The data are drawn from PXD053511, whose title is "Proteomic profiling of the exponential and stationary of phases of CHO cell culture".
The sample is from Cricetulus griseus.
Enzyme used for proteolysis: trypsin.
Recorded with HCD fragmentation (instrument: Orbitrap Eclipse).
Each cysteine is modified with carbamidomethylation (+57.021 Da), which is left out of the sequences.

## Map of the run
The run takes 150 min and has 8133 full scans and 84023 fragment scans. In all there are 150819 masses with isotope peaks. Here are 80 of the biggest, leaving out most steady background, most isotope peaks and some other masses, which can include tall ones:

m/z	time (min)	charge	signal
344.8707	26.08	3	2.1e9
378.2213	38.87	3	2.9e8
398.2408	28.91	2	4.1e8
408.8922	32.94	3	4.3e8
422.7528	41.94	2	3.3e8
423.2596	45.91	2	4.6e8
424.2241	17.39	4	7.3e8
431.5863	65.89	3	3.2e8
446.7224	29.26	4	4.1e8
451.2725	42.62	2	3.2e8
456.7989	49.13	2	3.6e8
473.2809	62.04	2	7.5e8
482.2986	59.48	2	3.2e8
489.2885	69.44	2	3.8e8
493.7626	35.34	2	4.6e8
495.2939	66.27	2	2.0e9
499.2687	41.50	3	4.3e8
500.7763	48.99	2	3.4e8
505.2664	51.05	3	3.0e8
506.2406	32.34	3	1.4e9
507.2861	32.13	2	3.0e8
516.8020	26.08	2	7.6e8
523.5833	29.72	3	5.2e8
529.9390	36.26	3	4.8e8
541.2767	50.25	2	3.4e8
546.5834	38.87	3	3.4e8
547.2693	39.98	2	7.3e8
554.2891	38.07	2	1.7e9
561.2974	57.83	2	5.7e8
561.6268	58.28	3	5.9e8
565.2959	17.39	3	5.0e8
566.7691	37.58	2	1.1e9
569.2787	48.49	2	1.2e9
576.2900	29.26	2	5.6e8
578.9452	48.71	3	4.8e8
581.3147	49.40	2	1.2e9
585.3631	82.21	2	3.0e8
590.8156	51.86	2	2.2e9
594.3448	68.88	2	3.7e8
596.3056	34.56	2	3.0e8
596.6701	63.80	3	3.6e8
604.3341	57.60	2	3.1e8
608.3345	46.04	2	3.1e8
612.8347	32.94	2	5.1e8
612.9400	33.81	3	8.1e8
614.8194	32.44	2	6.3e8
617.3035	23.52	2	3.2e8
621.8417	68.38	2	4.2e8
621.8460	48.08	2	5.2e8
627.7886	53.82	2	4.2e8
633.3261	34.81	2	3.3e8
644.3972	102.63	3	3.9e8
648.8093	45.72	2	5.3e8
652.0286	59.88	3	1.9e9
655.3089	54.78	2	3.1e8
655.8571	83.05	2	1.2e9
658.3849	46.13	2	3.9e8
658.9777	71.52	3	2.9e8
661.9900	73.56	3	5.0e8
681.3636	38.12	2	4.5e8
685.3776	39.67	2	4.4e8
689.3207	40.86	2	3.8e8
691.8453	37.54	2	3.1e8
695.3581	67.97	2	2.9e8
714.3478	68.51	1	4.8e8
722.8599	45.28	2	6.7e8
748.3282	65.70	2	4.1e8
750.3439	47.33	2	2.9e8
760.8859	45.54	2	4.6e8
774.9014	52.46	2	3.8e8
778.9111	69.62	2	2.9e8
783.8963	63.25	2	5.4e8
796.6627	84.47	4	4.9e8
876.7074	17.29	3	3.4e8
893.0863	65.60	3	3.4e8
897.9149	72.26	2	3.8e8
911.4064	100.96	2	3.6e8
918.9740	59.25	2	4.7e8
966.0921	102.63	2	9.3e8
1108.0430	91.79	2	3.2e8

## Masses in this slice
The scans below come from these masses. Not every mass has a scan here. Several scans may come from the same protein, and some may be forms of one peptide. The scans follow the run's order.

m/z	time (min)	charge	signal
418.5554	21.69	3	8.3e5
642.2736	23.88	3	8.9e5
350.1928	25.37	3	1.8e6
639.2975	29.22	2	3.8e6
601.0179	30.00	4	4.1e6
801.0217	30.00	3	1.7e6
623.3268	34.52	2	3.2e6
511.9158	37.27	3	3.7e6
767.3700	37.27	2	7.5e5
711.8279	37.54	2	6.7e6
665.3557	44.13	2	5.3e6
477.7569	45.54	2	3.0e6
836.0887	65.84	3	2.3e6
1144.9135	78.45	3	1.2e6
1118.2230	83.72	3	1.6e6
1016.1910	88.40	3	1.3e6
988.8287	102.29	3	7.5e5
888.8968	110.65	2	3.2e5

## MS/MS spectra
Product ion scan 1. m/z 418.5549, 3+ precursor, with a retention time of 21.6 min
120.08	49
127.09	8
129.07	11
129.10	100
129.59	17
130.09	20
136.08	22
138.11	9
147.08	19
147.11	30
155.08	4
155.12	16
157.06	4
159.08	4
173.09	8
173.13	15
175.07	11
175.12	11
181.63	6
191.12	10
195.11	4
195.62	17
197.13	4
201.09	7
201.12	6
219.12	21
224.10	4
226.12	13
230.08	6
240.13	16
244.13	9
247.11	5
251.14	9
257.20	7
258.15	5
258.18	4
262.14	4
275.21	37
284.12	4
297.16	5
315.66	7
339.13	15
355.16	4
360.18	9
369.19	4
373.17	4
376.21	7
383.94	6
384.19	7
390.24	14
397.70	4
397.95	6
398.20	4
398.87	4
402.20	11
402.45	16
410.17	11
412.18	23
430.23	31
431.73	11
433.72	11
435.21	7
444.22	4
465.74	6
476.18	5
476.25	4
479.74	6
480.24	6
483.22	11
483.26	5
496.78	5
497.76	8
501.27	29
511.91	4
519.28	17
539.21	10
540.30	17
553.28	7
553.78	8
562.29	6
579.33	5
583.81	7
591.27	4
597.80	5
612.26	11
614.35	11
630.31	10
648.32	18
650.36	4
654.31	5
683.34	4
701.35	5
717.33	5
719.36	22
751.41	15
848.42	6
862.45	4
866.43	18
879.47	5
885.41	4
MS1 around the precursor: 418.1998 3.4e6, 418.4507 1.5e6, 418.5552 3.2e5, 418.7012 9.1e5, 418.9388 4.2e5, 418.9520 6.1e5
Match: SSSIQHLAPGEK
Reliability: 0.99
Source protein: Proliferation marker protein Ki-67 isoform X4 (Mki67, A0A9J7JL39)
Peak annotations:
- y1-H2O, 129.10
- y4, 430.23
- y1, 147.11
- y5, 501.27
- y1-NH3, 130.09
- a2, 147.08
- y10²⁺, 540.30
- y7, 751.41
- internal APG, 226.12
- b2, 175.07
- y6, 614.35
- y8-NH3²⁺, 431.73
- y5²⁺, 251.14
- y7²⁺, 376.21
- y11²⁺, 583.81
- y9²⁺, 496.78
- y2-H2O, 258.15
- y5-H2O, 483.26
- y8, 879.47
- internal PGE, 284.12
- y8-NH3, 862.45
- internal APGE, 355.16
- b2-H2O, 157.06

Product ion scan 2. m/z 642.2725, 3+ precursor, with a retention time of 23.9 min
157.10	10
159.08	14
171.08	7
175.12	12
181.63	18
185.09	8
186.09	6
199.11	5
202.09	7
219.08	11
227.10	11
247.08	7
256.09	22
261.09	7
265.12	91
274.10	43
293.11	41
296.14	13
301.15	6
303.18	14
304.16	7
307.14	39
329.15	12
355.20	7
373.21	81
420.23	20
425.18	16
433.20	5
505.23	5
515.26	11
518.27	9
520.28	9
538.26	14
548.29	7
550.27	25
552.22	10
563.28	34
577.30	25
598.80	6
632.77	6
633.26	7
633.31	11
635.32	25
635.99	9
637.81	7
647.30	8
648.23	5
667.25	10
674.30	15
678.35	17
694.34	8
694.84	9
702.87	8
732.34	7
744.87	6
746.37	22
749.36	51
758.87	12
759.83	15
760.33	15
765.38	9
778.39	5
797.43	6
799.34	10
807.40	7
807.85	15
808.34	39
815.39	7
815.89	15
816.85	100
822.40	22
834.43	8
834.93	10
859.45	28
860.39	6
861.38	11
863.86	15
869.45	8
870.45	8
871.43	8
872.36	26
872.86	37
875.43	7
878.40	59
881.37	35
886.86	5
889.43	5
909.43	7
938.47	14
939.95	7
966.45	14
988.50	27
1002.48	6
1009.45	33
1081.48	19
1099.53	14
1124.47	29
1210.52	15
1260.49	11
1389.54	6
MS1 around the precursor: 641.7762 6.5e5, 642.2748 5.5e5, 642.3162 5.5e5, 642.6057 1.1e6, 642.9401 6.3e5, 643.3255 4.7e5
Match: YENGNHEDGSGSTGFPEK
Reliability: 0.99
Source protein: Proliferation marker protein Ki-67 isoform X4 (Mki67, A0A9J7JL39)
Peak annotations:
- y16²⁺, 816.85
- a2, 265.12
- y3, 373.21
- b2, 293.11
- y16-NH3²⁺, 808.34
- y17-NH3²⁺, 872.86
- y17²⁺, 881.37
- y17-H2O²⁺, 872.36
- y5, 577.30
- y8, 822.40
- y11, 1081.48
- y6, 678.35
- y15²⁺ M+1, 760.33
- y12, 1210.52
- y15²⁺, 759.83
- y16-H2O²⁺, 807.85
- y13²⁺, 674.30
- y10, 966.45
- y7, 765.38
- y4, 520.28
- y3-H2O, 355.20
- y9, 909.43
Further peaks fit a co-eluting peptide: TGHEIVVDEER, charge 2, m/z 642.32; its peaks: b2 159.08, y1 175.12, b3 296.14, y2 304.16, b4 425.18, y3 433.20, b5 538.26, y5 647.30, y6 746.37, y7 859.45, y8 988.50

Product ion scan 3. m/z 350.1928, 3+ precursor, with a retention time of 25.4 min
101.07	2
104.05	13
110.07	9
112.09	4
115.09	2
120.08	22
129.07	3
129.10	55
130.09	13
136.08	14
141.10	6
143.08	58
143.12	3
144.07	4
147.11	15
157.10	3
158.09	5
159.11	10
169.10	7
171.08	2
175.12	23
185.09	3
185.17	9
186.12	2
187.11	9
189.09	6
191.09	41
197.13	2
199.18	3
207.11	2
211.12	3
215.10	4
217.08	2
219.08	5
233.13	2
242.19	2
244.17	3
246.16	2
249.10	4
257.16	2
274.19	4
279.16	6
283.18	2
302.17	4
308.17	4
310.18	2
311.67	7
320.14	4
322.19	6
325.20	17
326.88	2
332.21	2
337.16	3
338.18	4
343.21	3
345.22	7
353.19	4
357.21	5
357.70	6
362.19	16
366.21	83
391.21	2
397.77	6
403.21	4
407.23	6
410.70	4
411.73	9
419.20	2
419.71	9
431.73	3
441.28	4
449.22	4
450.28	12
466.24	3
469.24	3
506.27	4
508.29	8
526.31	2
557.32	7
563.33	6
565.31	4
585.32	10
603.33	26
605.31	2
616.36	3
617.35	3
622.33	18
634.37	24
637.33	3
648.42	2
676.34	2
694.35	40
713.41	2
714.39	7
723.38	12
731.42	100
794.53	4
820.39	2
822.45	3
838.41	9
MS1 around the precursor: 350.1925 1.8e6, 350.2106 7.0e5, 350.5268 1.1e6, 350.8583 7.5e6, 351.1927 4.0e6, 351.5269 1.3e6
Match: VSMPARPYK
Reliability: 0.99
Source protein: Proliferation marker protein Ki-67 isoform X4 (Mki67, A0A9J7JL39)
Peak annotations:
- y6, 731.42
- y6²⁺, 366.21
- y1-H2O, 129.10
- y5, 634.37
- internal PAR, 325.20
- y1, 147.11
- immonium Y, 136.08
- immonium M, 104.05
- y1-NH3, 130.09
- a2, 159.11
- internal PARPY, 585.32
- b2, 187.11
- b2-H2O, 169.10
- y6-NH3, 714.39
- y3, 407.23
- y4, 563.33
- y6-NH3²⁺, 357.70
- immonium R-NH3, 112.09
- y7²⁺, 431.73
- y8-H2O²⁺, 466.24
- y5-NH3, 617.35
- y2, 310.18

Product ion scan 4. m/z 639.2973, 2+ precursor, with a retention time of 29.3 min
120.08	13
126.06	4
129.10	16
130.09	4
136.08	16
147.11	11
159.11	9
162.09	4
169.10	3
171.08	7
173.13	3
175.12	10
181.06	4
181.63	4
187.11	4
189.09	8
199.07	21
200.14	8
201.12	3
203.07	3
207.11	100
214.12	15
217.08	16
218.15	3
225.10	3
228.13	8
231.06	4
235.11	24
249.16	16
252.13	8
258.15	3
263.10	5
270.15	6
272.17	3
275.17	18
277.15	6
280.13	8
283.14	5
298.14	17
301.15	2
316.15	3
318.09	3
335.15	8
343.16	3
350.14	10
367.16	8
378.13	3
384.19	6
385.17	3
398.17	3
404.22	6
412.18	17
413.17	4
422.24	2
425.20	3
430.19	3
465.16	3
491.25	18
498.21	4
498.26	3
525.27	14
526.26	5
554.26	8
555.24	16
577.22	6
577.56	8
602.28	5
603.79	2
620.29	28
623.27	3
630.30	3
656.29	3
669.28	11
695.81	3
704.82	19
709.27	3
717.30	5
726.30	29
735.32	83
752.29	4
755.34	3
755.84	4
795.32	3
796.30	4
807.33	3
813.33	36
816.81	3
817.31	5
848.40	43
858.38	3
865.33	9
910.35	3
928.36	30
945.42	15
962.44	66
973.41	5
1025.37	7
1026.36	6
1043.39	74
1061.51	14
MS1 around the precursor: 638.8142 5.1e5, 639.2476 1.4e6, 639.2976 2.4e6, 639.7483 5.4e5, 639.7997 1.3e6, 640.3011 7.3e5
Match: ESVNLDESEGAK
Reliability: 0.99
Source protein: Proliferation marker protein Ki-67 isoform X4 (Mki67, A0A9J7JL39)
Peak annotations:
- y7, 735.32
- y9, 962.44
- y8, 848.40
- y6, 620.29
- b2-H2O, 199.07
- y3, 275.17
- y5, 491.25
- b4-H2O, 412.18
- b3-H2O, 298.14
- y1-H2O, 129.10
- b2, 217.08
- y9-NH3, 945.42
- b5-H2O, 525.27
- y10, 1061.51
- y1, 147.11
- a2, 189.09
- y2-H2O, 200.14
- y4, 404.22
- y6-H2O, 602.28
- internal SVN-H2O, 283.14
- y7-H2O, 717.30
- b4-NH3, 413.17
- y1-NH3, 130.09
- internal NLD, 343.16
- prec-H2O²⁺, 630.30
- y2-NH3, 201.12
- y3-NH3, 258.15
- b3, 316.15
- b4, 430.19
- y2, 218.15
- internal SVN, 301.15

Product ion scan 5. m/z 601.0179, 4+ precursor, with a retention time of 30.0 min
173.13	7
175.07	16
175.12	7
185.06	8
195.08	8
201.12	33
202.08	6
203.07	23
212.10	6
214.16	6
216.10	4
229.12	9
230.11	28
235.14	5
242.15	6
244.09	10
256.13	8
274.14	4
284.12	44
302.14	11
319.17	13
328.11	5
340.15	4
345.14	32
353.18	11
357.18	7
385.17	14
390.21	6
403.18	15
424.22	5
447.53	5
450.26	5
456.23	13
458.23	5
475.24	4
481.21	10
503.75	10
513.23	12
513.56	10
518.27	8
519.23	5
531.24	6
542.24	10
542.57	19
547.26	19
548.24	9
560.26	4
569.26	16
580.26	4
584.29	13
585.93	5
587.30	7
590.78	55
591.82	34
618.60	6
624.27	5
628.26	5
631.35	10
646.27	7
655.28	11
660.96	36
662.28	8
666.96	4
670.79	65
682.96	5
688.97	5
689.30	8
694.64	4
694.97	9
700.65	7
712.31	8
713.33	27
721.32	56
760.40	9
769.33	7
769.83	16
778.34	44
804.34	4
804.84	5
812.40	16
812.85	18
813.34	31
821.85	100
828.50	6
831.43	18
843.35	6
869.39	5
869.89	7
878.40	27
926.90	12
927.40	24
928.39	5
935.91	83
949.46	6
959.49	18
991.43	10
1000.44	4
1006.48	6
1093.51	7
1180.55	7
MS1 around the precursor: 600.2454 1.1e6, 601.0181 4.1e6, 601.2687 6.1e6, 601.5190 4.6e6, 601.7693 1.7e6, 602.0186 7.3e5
Match: DSVTQDLSNTCSSGHVEQHSGR
Reliability: 0.99
Source protein: Proliferation marker protein Ki-67 isoform X4 (Mki67, A0A9J7JL39)
Peak annotations:
- y15²⁺, 821.85
- y17²⁺, 935.91
- y12²⁺, 670.79
- y13²⁺, 721.32
- y11²⁺, 590.78
- b3-H2O, 284.12
- y14²⁺, 778.34
- internal VT, 201.12
- internal TQD, 345.14
- y15-NH3²⁺, 813.34
- internal TQ, 230.11
- y16²⁺, 878.40
- y6, 713.33
- y17-NH3²⁺, 927.40
- b2, 203.07
- y10²⁺, 547.26
- y15-H2O²⁺, 812.85
- y7, 812.40
- y14-NH3²⁺, 769.83
- a2, 175.07
- b4, 403.18
- b4-H2O, 385.17
- y3, 319.17
- y4, 456.23
- y5, 584.29
- y17-H2O²⁺, 926.90
- b5-H2O, 513.23
- b3, 302.14
- internal QD, 244.09
- y9²⁺, 503.75
- y18-NH3²⁺, 991.43
- y13³⁺, 481.21
- internal DL, 229.12
- b19³⁺, 694.97
- y15³⁺, 548.24
- y13-H2O²⁺, 712.31
- y12-NH3²⁺, 662.28
- b2-H2O, 185.06
- y11, 1180.55
- b6, 646.27
- internal VT-CO, 173.13
- y19³⁺, 700.65
- y16-NH3²⁺, 869.89
- y10, 1093.51
- y14-H2O²⁺, 769.33
- internal QDL, 357.18
- y1, 175.12
- y8, 949.46
- y9, 1006.48
- b5, 531.24
- internal SN, 202.08
- internal TQ-H2O, 212.10
- y14³⁺, 519.23
- y16-H2O²⁺, 869.39
- b6-H2O, 628.26
- y16³⁺, 585.93
- y17³⁺, 624.27
- y12³⁺, 447.53
- internal TQDL, 458.23
- a3, 274.14
- y8²⁺, 475.24
- y18³⁺, 666.96
- internal NT, 216.10

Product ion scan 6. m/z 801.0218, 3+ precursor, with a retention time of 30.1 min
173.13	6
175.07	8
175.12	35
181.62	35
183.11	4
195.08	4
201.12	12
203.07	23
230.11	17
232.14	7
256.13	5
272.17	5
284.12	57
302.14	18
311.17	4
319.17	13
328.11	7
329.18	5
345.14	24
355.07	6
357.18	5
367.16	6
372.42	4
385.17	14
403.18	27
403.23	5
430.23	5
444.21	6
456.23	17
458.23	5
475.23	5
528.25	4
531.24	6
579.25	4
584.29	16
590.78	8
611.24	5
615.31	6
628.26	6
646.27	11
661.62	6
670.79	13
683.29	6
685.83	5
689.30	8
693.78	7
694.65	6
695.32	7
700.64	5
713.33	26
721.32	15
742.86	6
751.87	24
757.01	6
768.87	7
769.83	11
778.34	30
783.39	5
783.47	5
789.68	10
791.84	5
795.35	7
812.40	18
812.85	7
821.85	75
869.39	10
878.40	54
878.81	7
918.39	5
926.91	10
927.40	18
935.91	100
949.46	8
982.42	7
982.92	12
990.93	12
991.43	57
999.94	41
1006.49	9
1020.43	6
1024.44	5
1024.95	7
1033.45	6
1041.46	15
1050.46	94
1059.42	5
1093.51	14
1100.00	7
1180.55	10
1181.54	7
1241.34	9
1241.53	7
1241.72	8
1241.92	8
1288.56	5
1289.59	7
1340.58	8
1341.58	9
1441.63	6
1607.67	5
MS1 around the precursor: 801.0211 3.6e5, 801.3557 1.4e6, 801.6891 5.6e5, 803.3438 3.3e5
The same neutral mass as scan 5, in a different charge state and at about the same time. Recurring here: that scan's y11²⁺, y12²⁺, y13²⁺, y14²⁺, y15²⁺, y16²⁺, y17²⁺ and y19³⁺.
Match: DSVTQDLSNTCSSGHVEQHSGR
Reliability: 0.99
Source protein: Proliferation marker protein Ki-67 isoform X4 (Mki67, A0A9J7JL39)
Peak annotations:
- y17²⁺, 935.91
- y19²⁺, 1050.46
- y15²⁺, 821.85
- b3-H2O, 284.12
- y18-NH3²⁺, 991.43
- y16²⁺, 878.40
- y18²⁺, 999.94
- y1, 175.12
- y14²⁺, 778.34
- b4, 403.18
- y6, 713.33
- internal TQD, 345.14
- b2, 203.07
- b3, 302.14
- y7, 812.40
- y17-NH3²⁺, 927.40
- y4, 456.23
- internal TQ, 230.11
- y5, 584.29
- y13²⁺, 721.32
- y19-H2O²⁺, 1041.46
- b4-H2O, 385.17
- y10, 1093.51
- y12²⁺, 670.79
- y3, 319.17
- internal VT, 201.12
- y18-H2O²⁺, 990.93
- y14-NH3²⁺, 769.83
- b6, 646.27
- y17-H2O²⁺, 926.91
- y16-H2O²⁺, 869.39
- y11, 1180.55
- y9, 1006.49
- y12 M+1, 1341.58
- a2, 175.07
- y11²⁺, 590.78
- y12, 1340.58
- y8, 949.46
- y20²⁺, 1100.00
- prec-NH3³⁺, 795.35
- y2, 232.14
- y6-H2O, 695.32
- y15-H2O²⁺, 812.85
- y13, 1441.63
- b5, 531.24
- b6-H2O, 628.26
- internal VT-CO, 173.13
- internal VTQD, 444.21
- y8²⁺, 475.23
- internal TQDL, 458.23
- y19³⁺, 700.64
- internal QDL, 357.18
- internal VTQ, 329.18
- internal VT-H2O, 183.11
- internal VTQ-H2O, 311.17

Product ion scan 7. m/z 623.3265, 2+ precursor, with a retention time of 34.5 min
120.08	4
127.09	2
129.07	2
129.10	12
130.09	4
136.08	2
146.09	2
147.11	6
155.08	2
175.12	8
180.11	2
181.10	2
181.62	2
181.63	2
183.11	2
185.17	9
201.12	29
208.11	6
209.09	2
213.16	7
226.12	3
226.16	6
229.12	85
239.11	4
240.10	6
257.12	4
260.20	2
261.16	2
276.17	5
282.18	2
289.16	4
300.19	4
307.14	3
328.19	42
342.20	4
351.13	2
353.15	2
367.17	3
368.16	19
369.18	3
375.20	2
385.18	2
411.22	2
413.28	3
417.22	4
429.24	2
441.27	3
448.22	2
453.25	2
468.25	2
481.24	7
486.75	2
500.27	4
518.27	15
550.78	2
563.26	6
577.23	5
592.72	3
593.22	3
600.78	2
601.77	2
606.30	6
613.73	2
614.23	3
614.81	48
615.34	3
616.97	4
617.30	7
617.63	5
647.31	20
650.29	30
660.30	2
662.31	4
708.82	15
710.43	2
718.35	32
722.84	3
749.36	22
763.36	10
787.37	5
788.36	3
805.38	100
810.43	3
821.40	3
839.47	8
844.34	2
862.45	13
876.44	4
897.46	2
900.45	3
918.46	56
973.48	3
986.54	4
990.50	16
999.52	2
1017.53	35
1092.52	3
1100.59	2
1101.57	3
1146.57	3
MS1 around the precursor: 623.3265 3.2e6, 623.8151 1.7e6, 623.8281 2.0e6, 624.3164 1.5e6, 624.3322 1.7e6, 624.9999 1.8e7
Match: VEVLSAETQNR
Reliability: 0.99
Source protein: Proliferation marker protein Ki-67 isoform X4 (Mki67, A0A9J7JL39)
Peak annotations:
- y7, 805.38
- b2, 229.12
- y8, 918.46
- prec-NH3²⁺, 614.81
- b3, 328.19
- y9, 1017.53
- y6, 718.35
- a2, 201.12
- y5, 647.31
- y4, 518.27
- internal VL-CO, 185.17
- y1, 175.12
- internal VL, 213.16
- y7-H2O, 787.37
- y2, 289.16
- a3, 300.19
- y3, 417.22
- internal EVL, 342.20
- y10, 1146.57
- a4, 413.28
- b4, 441.27
- y7-NH3, 788.36
- y8-H2O, 900.45
- y9-H2O, 999.52
- internal EVLS, 429.24
Further peaks fit a co-eluting peptide: QQQLVSGMAER, charge 2, m/z 623.82; its peaks: b2 257.12, y3 375.20, b3 385.18, y5 563.26, y6 650.29, y7 749.36, y8 862.45, y9 990.50

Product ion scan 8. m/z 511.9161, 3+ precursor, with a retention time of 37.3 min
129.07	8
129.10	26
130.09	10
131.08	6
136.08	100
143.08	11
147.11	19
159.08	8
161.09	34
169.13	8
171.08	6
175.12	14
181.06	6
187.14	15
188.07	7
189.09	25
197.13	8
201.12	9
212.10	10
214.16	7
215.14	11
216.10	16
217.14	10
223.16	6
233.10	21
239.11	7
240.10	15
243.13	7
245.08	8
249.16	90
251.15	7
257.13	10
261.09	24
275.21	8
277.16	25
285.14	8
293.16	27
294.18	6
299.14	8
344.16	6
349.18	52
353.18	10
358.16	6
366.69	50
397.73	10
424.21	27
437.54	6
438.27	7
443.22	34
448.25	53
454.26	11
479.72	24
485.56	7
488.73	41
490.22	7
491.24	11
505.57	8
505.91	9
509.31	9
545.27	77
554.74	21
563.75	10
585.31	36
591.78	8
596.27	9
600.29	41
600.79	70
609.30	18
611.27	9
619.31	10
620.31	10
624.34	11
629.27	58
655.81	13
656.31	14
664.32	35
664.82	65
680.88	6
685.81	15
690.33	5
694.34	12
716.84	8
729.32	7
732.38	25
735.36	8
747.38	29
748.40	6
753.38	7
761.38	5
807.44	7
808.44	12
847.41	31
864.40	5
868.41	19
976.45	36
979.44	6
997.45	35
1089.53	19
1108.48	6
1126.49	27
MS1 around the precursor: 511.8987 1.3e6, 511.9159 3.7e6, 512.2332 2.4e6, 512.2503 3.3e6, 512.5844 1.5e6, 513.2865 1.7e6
Match: TSQQLEDFHVSSR
Reliability: 0.99
Source protein: Proliferation marker protein Ki-67 isoform X4 (Mki67, A0A9J7JL39)
Peak annotations:
- y9²⁺, 545.27
- y10-NH3²⁺, 600.79
- y11-NH3²⁺, 664.82
- y4, 448.25
- y3, 349.18
- y6²⁺, 366.69
- y10-H2O²⁺, 600.29
- y8²⁺, 488.73
- y8, 976.45
- y5, 585.31
- y11-H2O²⁺, 664.32
- a2, 161.09
- y7, 847.41
- y7²⁺, 424.21
- y5²⁺, 293.16
- y6, 732.38
- b2, 189.09
- y8-H2O²⁺, 479.72
- y9, 1089.53
- y10²⁺, 609.30
- internal SQ, 216.10
- y1, 175.12
- internal LE-CO, 215.14
- internal QQ, 257.13
- prec-H2O³⁺, 505.91
- internal FH, 285.14
- b3-H2O, 299.14
- y12²⁺, 716.84
- internal ED, 245.08
- internal LE, 243.13
- internal LED, 358.16
- b2-H2O, 171.08
- internal SQQ, 344.16
Further peaks fit a co-eluting peptide: YLMEEDEDAYKK, charge 3, m/z 511.90; its peaks: y1 147.11, y2 275.21, b2 277.16, y3 438.27, y4 509.31, y5 624.34, y6 753.38, y7 868.41, y8 997.45, y9 1126.49

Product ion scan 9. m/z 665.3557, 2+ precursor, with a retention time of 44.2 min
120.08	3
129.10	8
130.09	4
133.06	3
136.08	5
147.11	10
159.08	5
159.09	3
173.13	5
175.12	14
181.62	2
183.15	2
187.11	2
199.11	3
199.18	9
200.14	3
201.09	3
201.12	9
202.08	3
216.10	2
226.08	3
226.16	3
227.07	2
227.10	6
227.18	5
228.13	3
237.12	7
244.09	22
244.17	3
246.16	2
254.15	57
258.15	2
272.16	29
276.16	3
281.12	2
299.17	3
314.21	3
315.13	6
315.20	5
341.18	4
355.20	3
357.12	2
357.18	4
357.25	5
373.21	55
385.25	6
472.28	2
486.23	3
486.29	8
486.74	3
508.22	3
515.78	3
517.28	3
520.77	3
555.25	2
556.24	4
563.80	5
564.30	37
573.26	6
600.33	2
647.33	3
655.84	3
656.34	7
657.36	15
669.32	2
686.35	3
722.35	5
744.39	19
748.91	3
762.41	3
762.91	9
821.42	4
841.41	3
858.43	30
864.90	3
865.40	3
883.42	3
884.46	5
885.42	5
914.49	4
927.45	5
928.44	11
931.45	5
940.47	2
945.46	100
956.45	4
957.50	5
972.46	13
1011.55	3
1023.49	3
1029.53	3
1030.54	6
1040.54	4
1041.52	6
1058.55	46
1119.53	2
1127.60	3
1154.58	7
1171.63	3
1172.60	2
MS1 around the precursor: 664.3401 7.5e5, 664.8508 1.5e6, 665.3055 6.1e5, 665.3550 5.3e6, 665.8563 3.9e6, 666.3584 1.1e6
Match: ASILSNSGNLPEK
Reliability: 0.99
Source protein: Proliferation marker protein Ki-67 isoform X4 (Mki67, A0A9J7JL39)
Peak annotations:
- y9, 945.46
- b3-H2O, 254.15
- y3, 373.21
- y10, 1058.55
- y8, 858.43
- b3, 272.16
- y7, 744.39
- y6, 657.36
- y9-NH3, 928.44
- y1, 147.11
- internal SI, 201.12
- internal IL-CO, 199.18
- y1-H2O, 129.10
- y4, 486.29
- y10-NH3, 1041.52
- internal PE, 227.10
- b4, 385.25
- b2, 159.08
- b10, 957.50
- y9-H2O, 927.45
- internal IL, 227.18
- internal SI-CO, 173.13
- a4, 357.25
- y1-NH3, 130.09
- y10-H2O, 1040.54
- y3-H2O, 355.20
- y11, 1171.63
- internal SIL, 314.21
- internal NL, 228.13
- y2, 276.16
- y8-NH3, 841.41
- internal PE-CO, 199.11
- internal SN, 202.08
- internal NL-CO, 200.14
- y10-H2O²⁺, 520.77
- a3, 244.17
- y2-H2O, 258.15
- y5, 600.33
- b5, 472.28
- b10-NH3, 940.47

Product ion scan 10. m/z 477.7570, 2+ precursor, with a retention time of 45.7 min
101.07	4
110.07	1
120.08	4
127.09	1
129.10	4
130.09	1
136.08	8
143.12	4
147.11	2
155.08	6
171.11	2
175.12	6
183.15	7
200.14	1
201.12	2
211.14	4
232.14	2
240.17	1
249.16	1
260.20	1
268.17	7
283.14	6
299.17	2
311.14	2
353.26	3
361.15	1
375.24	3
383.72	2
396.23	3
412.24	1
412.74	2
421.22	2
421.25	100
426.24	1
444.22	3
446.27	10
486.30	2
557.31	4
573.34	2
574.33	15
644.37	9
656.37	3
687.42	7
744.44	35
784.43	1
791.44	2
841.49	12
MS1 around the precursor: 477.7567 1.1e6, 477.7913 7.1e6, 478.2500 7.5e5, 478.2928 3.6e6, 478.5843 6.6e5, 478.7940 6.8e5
Match: YFASPTLR
Reliability: 0.90
Source protein: Proliferation marker protein Ki-67 isoform X4 (Mki67, A0A9J7JL39)
Peak annotations:
- y6, 644.37
- immonium Y, 136.08
- a2, 283.14
- y1, 175.12
- immonium F, 120.08
- y7²⁺, 396.23
- y5, 573.34
- y7, 791.44
- y4, 486.30
- b2, 311.14
Further peaks fit a co-eluting peptide: LPGLQATVR, charge 2, m/z 477.79; its peaks: b2 211.14, b3 268.17, y3 375.24, y4 446.27, y5 574.33, y6 687.42, y7 744.44, y8 841.49

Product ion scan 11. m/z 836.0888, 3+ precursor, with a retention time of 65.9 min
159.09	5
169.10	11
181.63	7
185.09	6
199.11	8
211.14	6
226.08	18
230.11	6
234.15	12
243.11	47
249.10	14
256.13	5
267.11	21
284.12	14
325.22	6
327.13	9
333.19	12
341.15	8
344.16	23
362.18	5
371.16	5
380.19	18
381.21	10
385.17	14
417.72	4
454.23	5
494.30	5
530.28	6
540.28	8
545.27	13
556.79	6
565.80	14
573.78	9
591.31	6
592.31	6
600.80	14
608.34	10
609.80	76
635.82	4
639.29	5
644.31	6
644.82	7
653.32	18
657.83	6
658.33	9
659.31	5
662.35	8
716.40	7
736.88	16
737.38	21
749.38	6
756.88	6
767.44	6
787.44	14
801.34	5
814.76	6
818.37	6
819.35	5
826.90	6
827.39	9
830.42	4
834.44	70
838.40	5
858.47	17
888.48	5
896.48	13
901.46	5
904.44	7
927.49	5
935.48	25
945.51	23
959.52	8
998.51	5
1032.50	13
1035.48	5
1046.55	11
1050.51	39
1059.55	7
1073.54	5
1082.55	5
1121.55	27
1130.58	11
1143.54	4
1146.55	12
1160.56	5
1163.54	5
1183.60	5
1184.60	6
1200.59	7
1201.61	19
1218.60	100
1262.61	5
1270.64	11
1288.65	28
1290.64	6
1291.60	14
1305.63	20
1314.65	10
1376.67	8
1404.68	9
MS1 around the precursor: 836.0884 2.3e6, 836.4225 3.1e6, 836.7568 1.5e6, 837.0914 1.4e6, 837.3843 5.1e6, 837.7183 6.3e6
Match: NQTPVKVEYAASPADTPENLFSK
Reliability: 0.99
Source protein: Proliferation marker protein Ki-67 isoform X4 (Mki67, A0A9J7JL39)
Peak annotations:
- y11, 1218.60
- y11²⁺, 609.80
- y7, 834.44
- b2, 243.11
- y9, 1050.51
- b12, 1288.65
- y10, 1121.55
- y8, 935.48
- b3, 344.16
- y6, 737.38
- y12, 1305.63
- b11, 1201.61
- b2-NH3, 226.08
- y12²⁺, 653.32
- b10²⁺, 565.80
- internal PAD, 284.12
- internal PADT, 385.17
- y11-H2O²⁺, 600.80
- y9-H2O, 1032.50
- b8, 896.48
- y2, 234.15
- b12-H2O, 1270.64
- internal PA, 169.10
- b10, 1130.58
- y3, 381.21
- y5, 608.34
- b3-NH3, 327.13
- internal PEN, 341.15
- internal TP, 199.11
- y13, 1376.67
- b5, 540.28
- internal PVKVEY, 716.40
- y11-H2O, 1200.59
- b9, 1059.55
- b9²⁺, 530.28
- internal SP, 185.09
- y5-NH3, 591.31
- y12-H2O²⁺, 644.31
- b7, 767.44
- b10-H2O²⁺, 556.79
- internal PVK, 325.22
- b11-NH3, 1184.60
- internal QT, 230.11
- b11-H2O²⁺, 592.31
- internal SPAD, 371.16
- y4, 494.30
- internal ASP, 256.13
- y20-NH3²⁺, 1073.54
- internal PENL, 454.23
- prec-NH3³⁺, 830.42
- y7²⁺, 417.72
- b12-H2O²⁺, 635.82
Further peaks fit a co-eluting peptide: VVPLVQMGETDANVAK, charge 2, m/z 835.94; its peaks: y9 904.44, y10 1035.48, y11 1163.54, y12 1262.61

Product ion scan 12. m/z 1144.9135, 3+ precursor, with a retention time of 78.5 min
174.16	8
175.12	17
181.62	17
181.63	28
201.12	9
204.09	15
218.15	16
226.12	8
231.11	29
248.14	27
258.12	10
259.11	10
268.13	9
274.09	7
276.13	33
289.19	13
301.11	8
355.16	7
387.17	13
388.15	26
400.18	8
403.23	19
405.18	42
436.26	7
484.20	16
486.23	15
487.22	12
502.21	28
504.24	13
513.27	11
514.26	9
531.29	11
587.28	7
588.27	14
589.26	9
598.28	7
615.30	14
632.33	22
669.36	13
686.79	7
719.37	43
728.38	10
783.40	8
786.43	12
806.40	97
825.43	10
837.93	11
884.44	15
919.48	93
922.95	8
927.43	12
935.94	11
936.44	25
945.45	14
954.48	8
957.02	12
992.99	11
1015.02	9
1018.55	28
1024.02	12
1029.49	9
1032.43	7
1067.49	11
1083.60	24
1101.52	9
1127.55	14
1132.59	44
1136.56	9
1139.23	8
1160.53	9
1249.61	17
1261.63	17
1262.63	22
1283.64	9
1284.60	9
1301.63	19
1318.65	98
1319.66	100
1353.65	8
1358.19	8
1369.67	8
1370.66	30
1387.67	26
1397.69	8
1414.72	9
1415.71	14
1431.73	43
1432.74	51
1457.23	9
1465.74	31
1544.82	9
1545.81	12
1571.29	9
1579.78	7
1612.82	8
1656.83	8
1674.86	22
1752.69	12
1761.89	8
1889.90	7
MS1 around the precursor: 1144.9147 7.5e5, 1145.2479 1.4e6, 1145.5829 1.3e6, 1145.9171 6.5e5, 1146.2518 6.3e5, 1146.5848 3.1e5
Match: QFEVTNSENKPLPSTSEILGENVLSSTQNAAK
Reliability: 0.99
Source protein: Proliferation marker protein Ki-67 isoform X4 (Mki67, A0A9J7JL39)
Peak annotations:
- y13 M+1, 1319.66
- y13, 1318.65
- y8, 806.40
- y9, 919.48
- y14 M+1, 1432.74
- y11, 1132.59
- y14, 1431.73
- y7, 719.37
- b3, 405.18
- b2, 276.13
- b12-NH3, 1370.66
- internal PSTSE, 502.21
- y10, 1018.55
- a2, 248.14
- b12, 1387.67
- b3-NH3, 388.15
- b17-NH3²⁺, 936.44
- y6, 632.33
- y12 M+1, 1262.63
- y4, 403.23
- y13-NH3, 1301.63
- y12, 1261.63
- y2, 218.15
- b4-H2O, 486.23
- internal PSTSEI, 615.30
- b5-NH3, 588.27
- b4, 504.24
- y3, 289.19
- b3-H2O, 387.17
- b4-NH3, 487.22
- b17-H2O²⁺, 935.94
- y5, 531.29
- b2-NH3, 259.11
- b2-H2O, 258.12
- y5-NH3, 514.26
- y2-NH3, 201.12
- y15, 1544.82
- y27²⁺, 1414.72
- b12-H2O, 1369.67
- internal GEN, 301.11
- prec-NH3³⁺, 1139.23
- y16-NH3, 1656.83
- internal GENV, 400.18
- b9-NH3, 1032.43
- b5-H2O, 587.28

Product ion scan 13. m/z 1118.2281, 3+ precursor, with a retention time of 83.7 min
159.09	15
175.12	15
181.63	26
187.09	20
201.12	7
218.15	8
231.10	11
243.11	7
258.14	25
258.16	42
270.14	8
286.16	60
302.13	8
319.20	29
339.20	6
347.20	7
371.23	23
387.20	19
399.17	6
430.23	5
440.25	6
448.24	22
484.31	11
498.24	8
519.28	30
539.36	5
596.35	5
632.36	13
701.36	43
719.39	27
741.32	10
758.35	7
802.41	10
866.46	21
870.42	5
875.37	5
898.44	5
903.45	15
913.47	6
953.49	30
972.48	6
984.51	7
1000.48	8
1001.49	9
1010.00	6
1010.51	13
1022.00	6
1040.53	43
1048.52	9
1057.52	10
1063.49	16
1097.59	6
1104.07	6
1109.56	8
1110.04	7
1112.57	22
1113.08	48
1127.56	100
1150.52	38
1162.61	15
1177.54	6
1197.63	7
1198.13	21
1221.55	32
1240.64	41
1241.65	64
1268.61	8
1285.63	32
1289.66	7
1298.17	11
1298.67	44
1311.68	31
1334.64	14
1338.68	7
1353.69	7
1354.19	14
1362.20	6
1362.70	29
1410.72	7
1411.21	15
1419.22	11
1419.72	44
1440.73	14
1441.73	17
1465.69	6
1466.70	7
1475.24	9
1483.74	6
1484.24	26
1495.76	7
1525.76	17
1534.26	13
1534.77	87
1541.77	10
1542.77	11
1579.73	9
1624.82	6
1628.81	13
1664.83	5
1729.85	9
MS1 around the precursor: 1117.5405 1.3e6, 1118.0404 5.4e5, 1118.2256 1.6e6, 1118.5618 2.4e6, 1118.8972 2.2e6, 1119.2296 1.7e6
Match: VWTENQNSAVRPLQTSTEALSSSFSLAETAK
Reliability: 0.99
Source protein: Proliferation marker protein Ki-67 isoform X4 (Mki67, A0A9J7JL39)
Peak annotations:
- y11, 1127.56
- b2, 286.16
- y21²⁺ M+1, 1113.08
- y10, 1040.53
- a2, 258.16
- y12, 1240.64
- b11, 1285.63
- y13, 1311.68
- y9, 953.49
- y5, 519.28
- y3, 319.20
- y7, 719.39
- y4, 448.24
- y21²⁺, 1112.57
- y8, 866.46
- b3, 387.20
- y29-NH3²⁺, 1525.76
- y14 M+1, 1441.73
- y27-NH3²⁺ M+1, 1411.21
- immonium W, 159.09
- y14, 1440.73
- y26-NH3²⁺ M+1, 1354.19
- y6, 632.36
- y29²⁺, 1534.26
- y16, 1628.81
- y25²⁺, 1298.17
- y15 M+1, 1542.77
- y27²⁺, 1419.22
- internal TE, 231.10
- b6-NH3, 741.32
- y15, 1541.77
- y28-NH3²⁺, 1475.24
- y17, 1729.85
- b19-NH3²⁺, 1048.52
- internal TEA, 302.13
- b11-NH3, 1268.61
- y11-H2O, 1109.56
- b4-H2O, 498.24
- y2, 218.15
- y23²⁺, 1197.63
- internal NQ, 243.11
- b13, 1495.76
- y26-NH3²⁺, 1353.69
- b6, 758.35
- y27-NH3²⁺, 1410.72
- y2-NH3, 201.12
- y25-NH3²⁺, 1289.66
- y26²⁺, 1362.20
- internal PLQ, 339.20
- y21-NH3²⁺, 1104.07
- internal PLQT, 440.25
- y28²⁺, 1483.74
- y4-H2O, 430.23
Further peaks fit a co-eluting peptide: SAVLISSKPGCFVAGADINMLASCTTPQEATR, charge 3, m/z 1118.22; its peaks: y1 175.12, b3 258.14, y3 347.20, b4 371.23, b5 484.31, y6 701.36, y7 802.41, y8 903.45, y9 1063.49, y10 1150.52, y11 1221.55, y12 1334.64, y13 1465.69, y14 1579.73

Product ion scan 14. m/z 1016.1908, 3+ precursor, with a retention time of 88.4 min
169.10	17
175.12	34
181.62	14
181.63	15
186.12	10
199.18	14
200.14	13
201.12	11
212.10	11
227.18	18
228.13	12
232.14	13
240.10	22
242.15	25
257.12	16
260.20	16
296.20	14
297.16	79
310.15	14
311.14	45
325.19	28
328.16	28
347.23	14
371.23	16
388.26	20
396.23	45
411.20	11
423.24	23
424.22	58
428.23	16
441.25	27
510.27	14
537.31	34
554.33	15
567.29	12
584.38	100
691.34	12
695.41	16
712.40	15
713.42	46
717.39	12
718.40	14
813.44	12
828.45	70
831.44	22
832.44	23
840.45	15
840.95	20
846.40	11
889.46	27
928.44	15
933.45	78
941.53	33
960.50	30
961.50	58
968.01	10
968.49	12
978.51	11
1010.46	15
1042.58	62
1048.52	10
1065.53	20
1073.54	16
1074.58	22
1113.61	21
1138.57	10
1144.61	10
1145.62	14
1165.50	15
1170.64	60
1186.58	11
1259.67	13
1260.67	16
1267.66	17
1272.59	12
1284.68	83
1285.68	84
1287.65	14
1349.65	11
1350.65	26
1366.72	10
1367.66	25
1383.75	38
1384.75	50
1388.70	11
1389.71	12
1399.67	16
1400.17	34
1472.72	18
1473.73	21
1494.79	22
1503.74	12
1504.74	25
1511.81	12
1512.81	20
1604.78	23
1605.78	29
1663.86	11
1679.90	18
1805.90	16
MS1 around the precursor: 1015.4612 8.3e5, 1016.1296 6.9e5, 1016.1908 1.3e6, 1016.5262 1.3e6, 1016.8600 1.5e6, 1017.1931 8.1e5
Match: QQAILYNFSSTNPAQVNGATIDEPVQLK
Reliability: 0.99
Source protein: Proliferation marker protein Ki-67 isoform X4 (Mki67, A0A9J7JL39)
Peak annotations:
- y5, 584.38
- y12 M+1, 1285.68
- y12, 1284.68
- internal PAQ, 297.16
- y7, 828.45
- y9, 1042.58
- y11, 1170.64
- b4-NH3, 424.22
- y13 M+1, 1384.75
- y6, 713.42
- b3-NH3, 311.14
- internal PAQV, 396.23
- y13, 1383.75
- b5-NH3, 537.31
- y8, 941.53
- b8-H2O, 960.50
- internal PVQ, 325.19
- b3, 328.16
- b4, 441.25
- b12, 1367.66
- internal QL, 242.15
- b4-H2O, 423.24
- y14-NH3, 1494.79
- b7, 831.44
- b2-NH3, 240.10
- y10, 1113.61
- y3, 388.26
- y16²⁺ M+1, 840.95
- y14 M+1, 1512.81
- y16, 1679.90
- internal PA, 169.10
- y12-NH3, 1267.66
- y6-H2O, 695.41
- y2, 260.20
- y3-NH3, 371.23
- b2, 257.12
- b5, 554.33
- y16²⁺, 840.45
- internal PAQVN, 510.27
- b3-H2O, 310.15
- internal QV-CO, 200.14
- b6, 717.39
- y14, 1511.81
- internal PAQVNG, 567.29
- internal QV, 228.13
- b8, 978.51
- b12-H2O, 1349.65
- internal NP, 212.10
- internal NPAQ, 411.20
- b9-NH3, 1048.52
- y13-NH3, 1366.72
Further peaks fit a co-eluting peptide: LISLTDENALAGNEELTVK, charge 2, m/z 1015.54; its peaks: b2 227.18, y3 347.23, y6 718.40, y7 832.44, y8 889.46

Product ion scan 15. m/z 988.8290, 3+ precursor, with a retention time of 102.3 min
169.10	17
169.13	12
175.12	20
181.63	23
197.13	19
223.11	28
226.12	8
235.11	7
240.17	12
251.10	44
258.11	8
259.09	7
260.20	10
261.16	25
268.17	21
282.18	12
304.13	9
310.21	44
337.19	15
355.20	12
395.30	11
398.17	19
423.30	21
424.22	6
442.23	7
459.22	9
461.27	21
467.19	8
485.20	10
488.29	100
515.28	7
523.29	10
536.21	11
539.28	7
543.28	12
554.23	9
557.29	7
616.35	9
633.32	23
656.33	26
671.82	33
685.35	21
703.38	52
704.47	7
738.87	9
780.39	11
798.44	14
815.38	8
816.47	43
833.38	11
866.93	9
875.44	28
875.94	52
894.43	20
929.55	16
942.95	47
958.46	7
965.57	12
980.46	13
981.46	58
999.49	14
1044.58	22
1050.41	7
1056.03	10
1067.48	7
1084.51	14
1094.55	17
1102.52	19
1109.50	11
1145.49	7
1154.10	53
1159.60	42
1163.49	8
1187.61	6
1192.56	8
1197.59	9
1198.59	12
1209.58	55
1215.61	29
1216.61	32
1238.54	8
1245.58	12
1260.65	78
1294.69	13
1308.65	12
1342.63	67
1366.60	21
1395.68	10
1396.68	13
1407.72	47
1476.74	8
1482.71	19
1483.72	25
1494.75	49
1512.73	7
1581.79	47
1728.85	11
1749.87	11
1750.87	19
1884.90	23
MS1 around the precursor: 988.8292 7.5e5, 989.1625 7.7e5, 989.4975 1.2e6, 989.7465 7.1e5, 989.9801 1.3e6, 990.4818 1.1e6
Match: LATAAEQICSGLPGLSSVDISNFGDSINK
Reliability: 0.99
Source protein: Proliferation marker protein Ki-67 isoform X4 (Mki67, A0A9J7JL39)
Peak annotations:
- y9, 981.46
- y11, 1209.58
- y17²⁺ M+1, 875.94
- b12 M+1, 1216.61
- b12, 1215.61
- y17²⁺, 875.44
- y14 M+1, 1483.72
- y2, 261.16
- y6, 633.32
- b7, 685.35
- b3-H2O, 268.17
- y4, 461.27
- y8, 894.43
- b11, 1102.52
- y17 M+1, 1750.87
- y14, 1482.71
- y10, 1094.55
- b11-H2O, 1084.51
- b8, 798.44
- y13 M+1, 1396.68
- b12-H2O M+1, 1198.59
- y12, 1308.65
- internal SGLP, 355.20
- y7, 780.39
- y17, 1749.87
- y13, 1395.68
- b12-H2O, 1197.59
- y17-NH3²⁺, 866.93
- y11-NH3, 1192.56
- internal AEQI, 442.23
- b9, 958.46
- b6-H2O, 539.28
- b6, 557.29
- a12, 1187.61

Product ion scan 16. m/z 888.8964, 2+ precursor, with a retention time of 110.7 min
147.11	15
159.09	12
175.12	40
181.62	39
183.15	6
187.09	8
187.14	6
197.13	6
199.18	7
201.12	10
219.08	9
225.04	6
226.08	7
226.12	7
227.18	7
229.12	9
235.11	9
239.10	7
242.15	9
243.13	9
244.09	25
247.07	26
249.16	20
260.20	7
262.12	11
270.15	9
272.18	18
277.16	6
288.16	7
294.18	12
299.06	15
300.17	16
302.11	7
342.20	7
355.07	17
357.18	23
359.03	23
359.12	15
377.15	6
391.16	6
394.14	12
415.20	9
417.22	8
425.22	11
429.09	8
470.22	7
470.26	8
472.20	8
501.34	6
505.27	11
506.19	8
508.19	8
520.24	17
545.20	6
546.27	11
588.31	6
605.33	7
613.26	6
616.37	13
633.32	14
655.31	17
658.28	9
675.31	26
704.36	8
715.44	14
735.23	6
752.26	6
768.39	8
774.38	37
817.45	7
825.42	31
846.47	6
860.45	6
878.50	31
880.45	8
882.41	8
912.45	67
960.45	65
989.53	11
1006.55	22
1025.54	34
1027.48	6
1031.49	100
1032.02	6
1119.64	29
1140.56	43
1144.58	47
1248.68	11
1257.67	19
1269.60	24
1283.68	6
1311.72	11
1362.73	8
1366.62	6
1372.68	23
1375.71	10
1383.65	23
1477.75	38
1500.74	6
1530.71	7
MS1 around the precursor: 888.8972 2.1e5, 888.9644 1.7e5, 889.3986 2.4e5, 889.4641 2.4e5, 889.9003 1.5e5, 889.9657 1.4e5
Match: MDFNEDLSGLTEMFK
Reliability: 0.99
Source protein: Proliferation marker protein Ki-67 isoform X4 (Mki67, A0A9J7JL39)
Peak annotations:
- y8, 912.45
- y10, 1140.56
- y9, 1025.54
- y7, 825.42
- b2, 247.07
- y11, 1269.60
- y12, 1383.65
- y5, 655.31
- y1, 147.11
- internal NED, 359.12
- y2, 294.18
- b3, 394.14
- y3, 425.22
- a2, 219.08
- internal DFNE, 506.19
- b4, 508.19
- y6, 768.39
- internal NEDL, 472.20
- y13, 1530.71
- b6-NH3, 735.23
- y12-NH3, 1366.62
- y2-NH3, 277.16
- internal DFN, 377.15
- internal FNE, 391.16
- b6, 752.26
Further peaks fit a co-eluting peptide: YLQDLLAWVEENQR, charge 2, m/z 888.95; its peaks: y1 175.12, y3 417.22, b4 520.24, y4 546.27, b5 633.32, y5 675.31, y6 774.38, y7 960.45, y8 1031.49, y9 1144.58, y10 1257.67, y11 1372.68, y12 1500.74

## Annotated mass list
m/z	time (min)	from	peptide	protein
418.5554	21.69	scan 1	SSSIQHLAPGEK	Mki67
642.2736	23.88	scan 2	YENGNHEDGSGSTGFPEK	Mki67
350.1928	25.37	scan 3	VSMPARPYK	Mki67
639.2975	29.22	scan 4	ESVNLDESEGAK	Mki67
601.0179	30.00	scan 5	DSVTQDLSNTCSSGHVEQHSGR	Mki67
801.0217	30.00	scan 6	DSVTQDLSNTCSSGHVEQHSGR	Mki67
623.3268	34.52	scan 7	VEVLSAETQNR	Mki67
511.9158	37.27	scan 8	TSQQLEDFHVSSR	Mki67
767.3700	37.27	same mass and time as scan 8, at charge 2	TSQQLEDFHVSSR	Mki67
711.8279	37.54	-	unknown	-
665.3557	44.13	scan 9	ASILSNSGNLPEK	Mki67
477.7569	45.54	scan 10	YFASPTLR	Mki67
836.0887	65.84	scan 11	NQTPVKVEYAASPADTPENLFSK	Mki67
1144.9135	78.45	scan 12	QFEVTNSENKPLPSTSEILGENVLSSTQNAAK	Mki67
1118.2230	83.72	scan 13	VWTENQNSAVRPLQTSTEALSSSFSLAETAK	Mki67
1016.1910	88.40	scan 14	QQAILYNFSSTNPAQVNGATIDEPVQLK	Mki67
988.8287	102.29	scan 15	LATAAEQICSGLPGLSSVDISNFGDSINK	Mki67
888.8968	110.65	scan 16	MDFNEDLSGLTEMFK	Mki67

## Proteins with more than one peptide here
- Scans 1, 2, 3, 4, 5, 6, 7, 8, 9, 10, 11, 12, 13, 14, 15 and 16: 15 peptides of Proliferation marker protein Ki-67 isoform X4 (Mki67, A0A9J7JL39). These scans cover residues 56-83, 97-114, 170-191, 300-330, 337-349, 351-362, 377-399, 408-430, 443-471, 686-694, 705-719, 733-777 and 783-790 of its 3583 residues.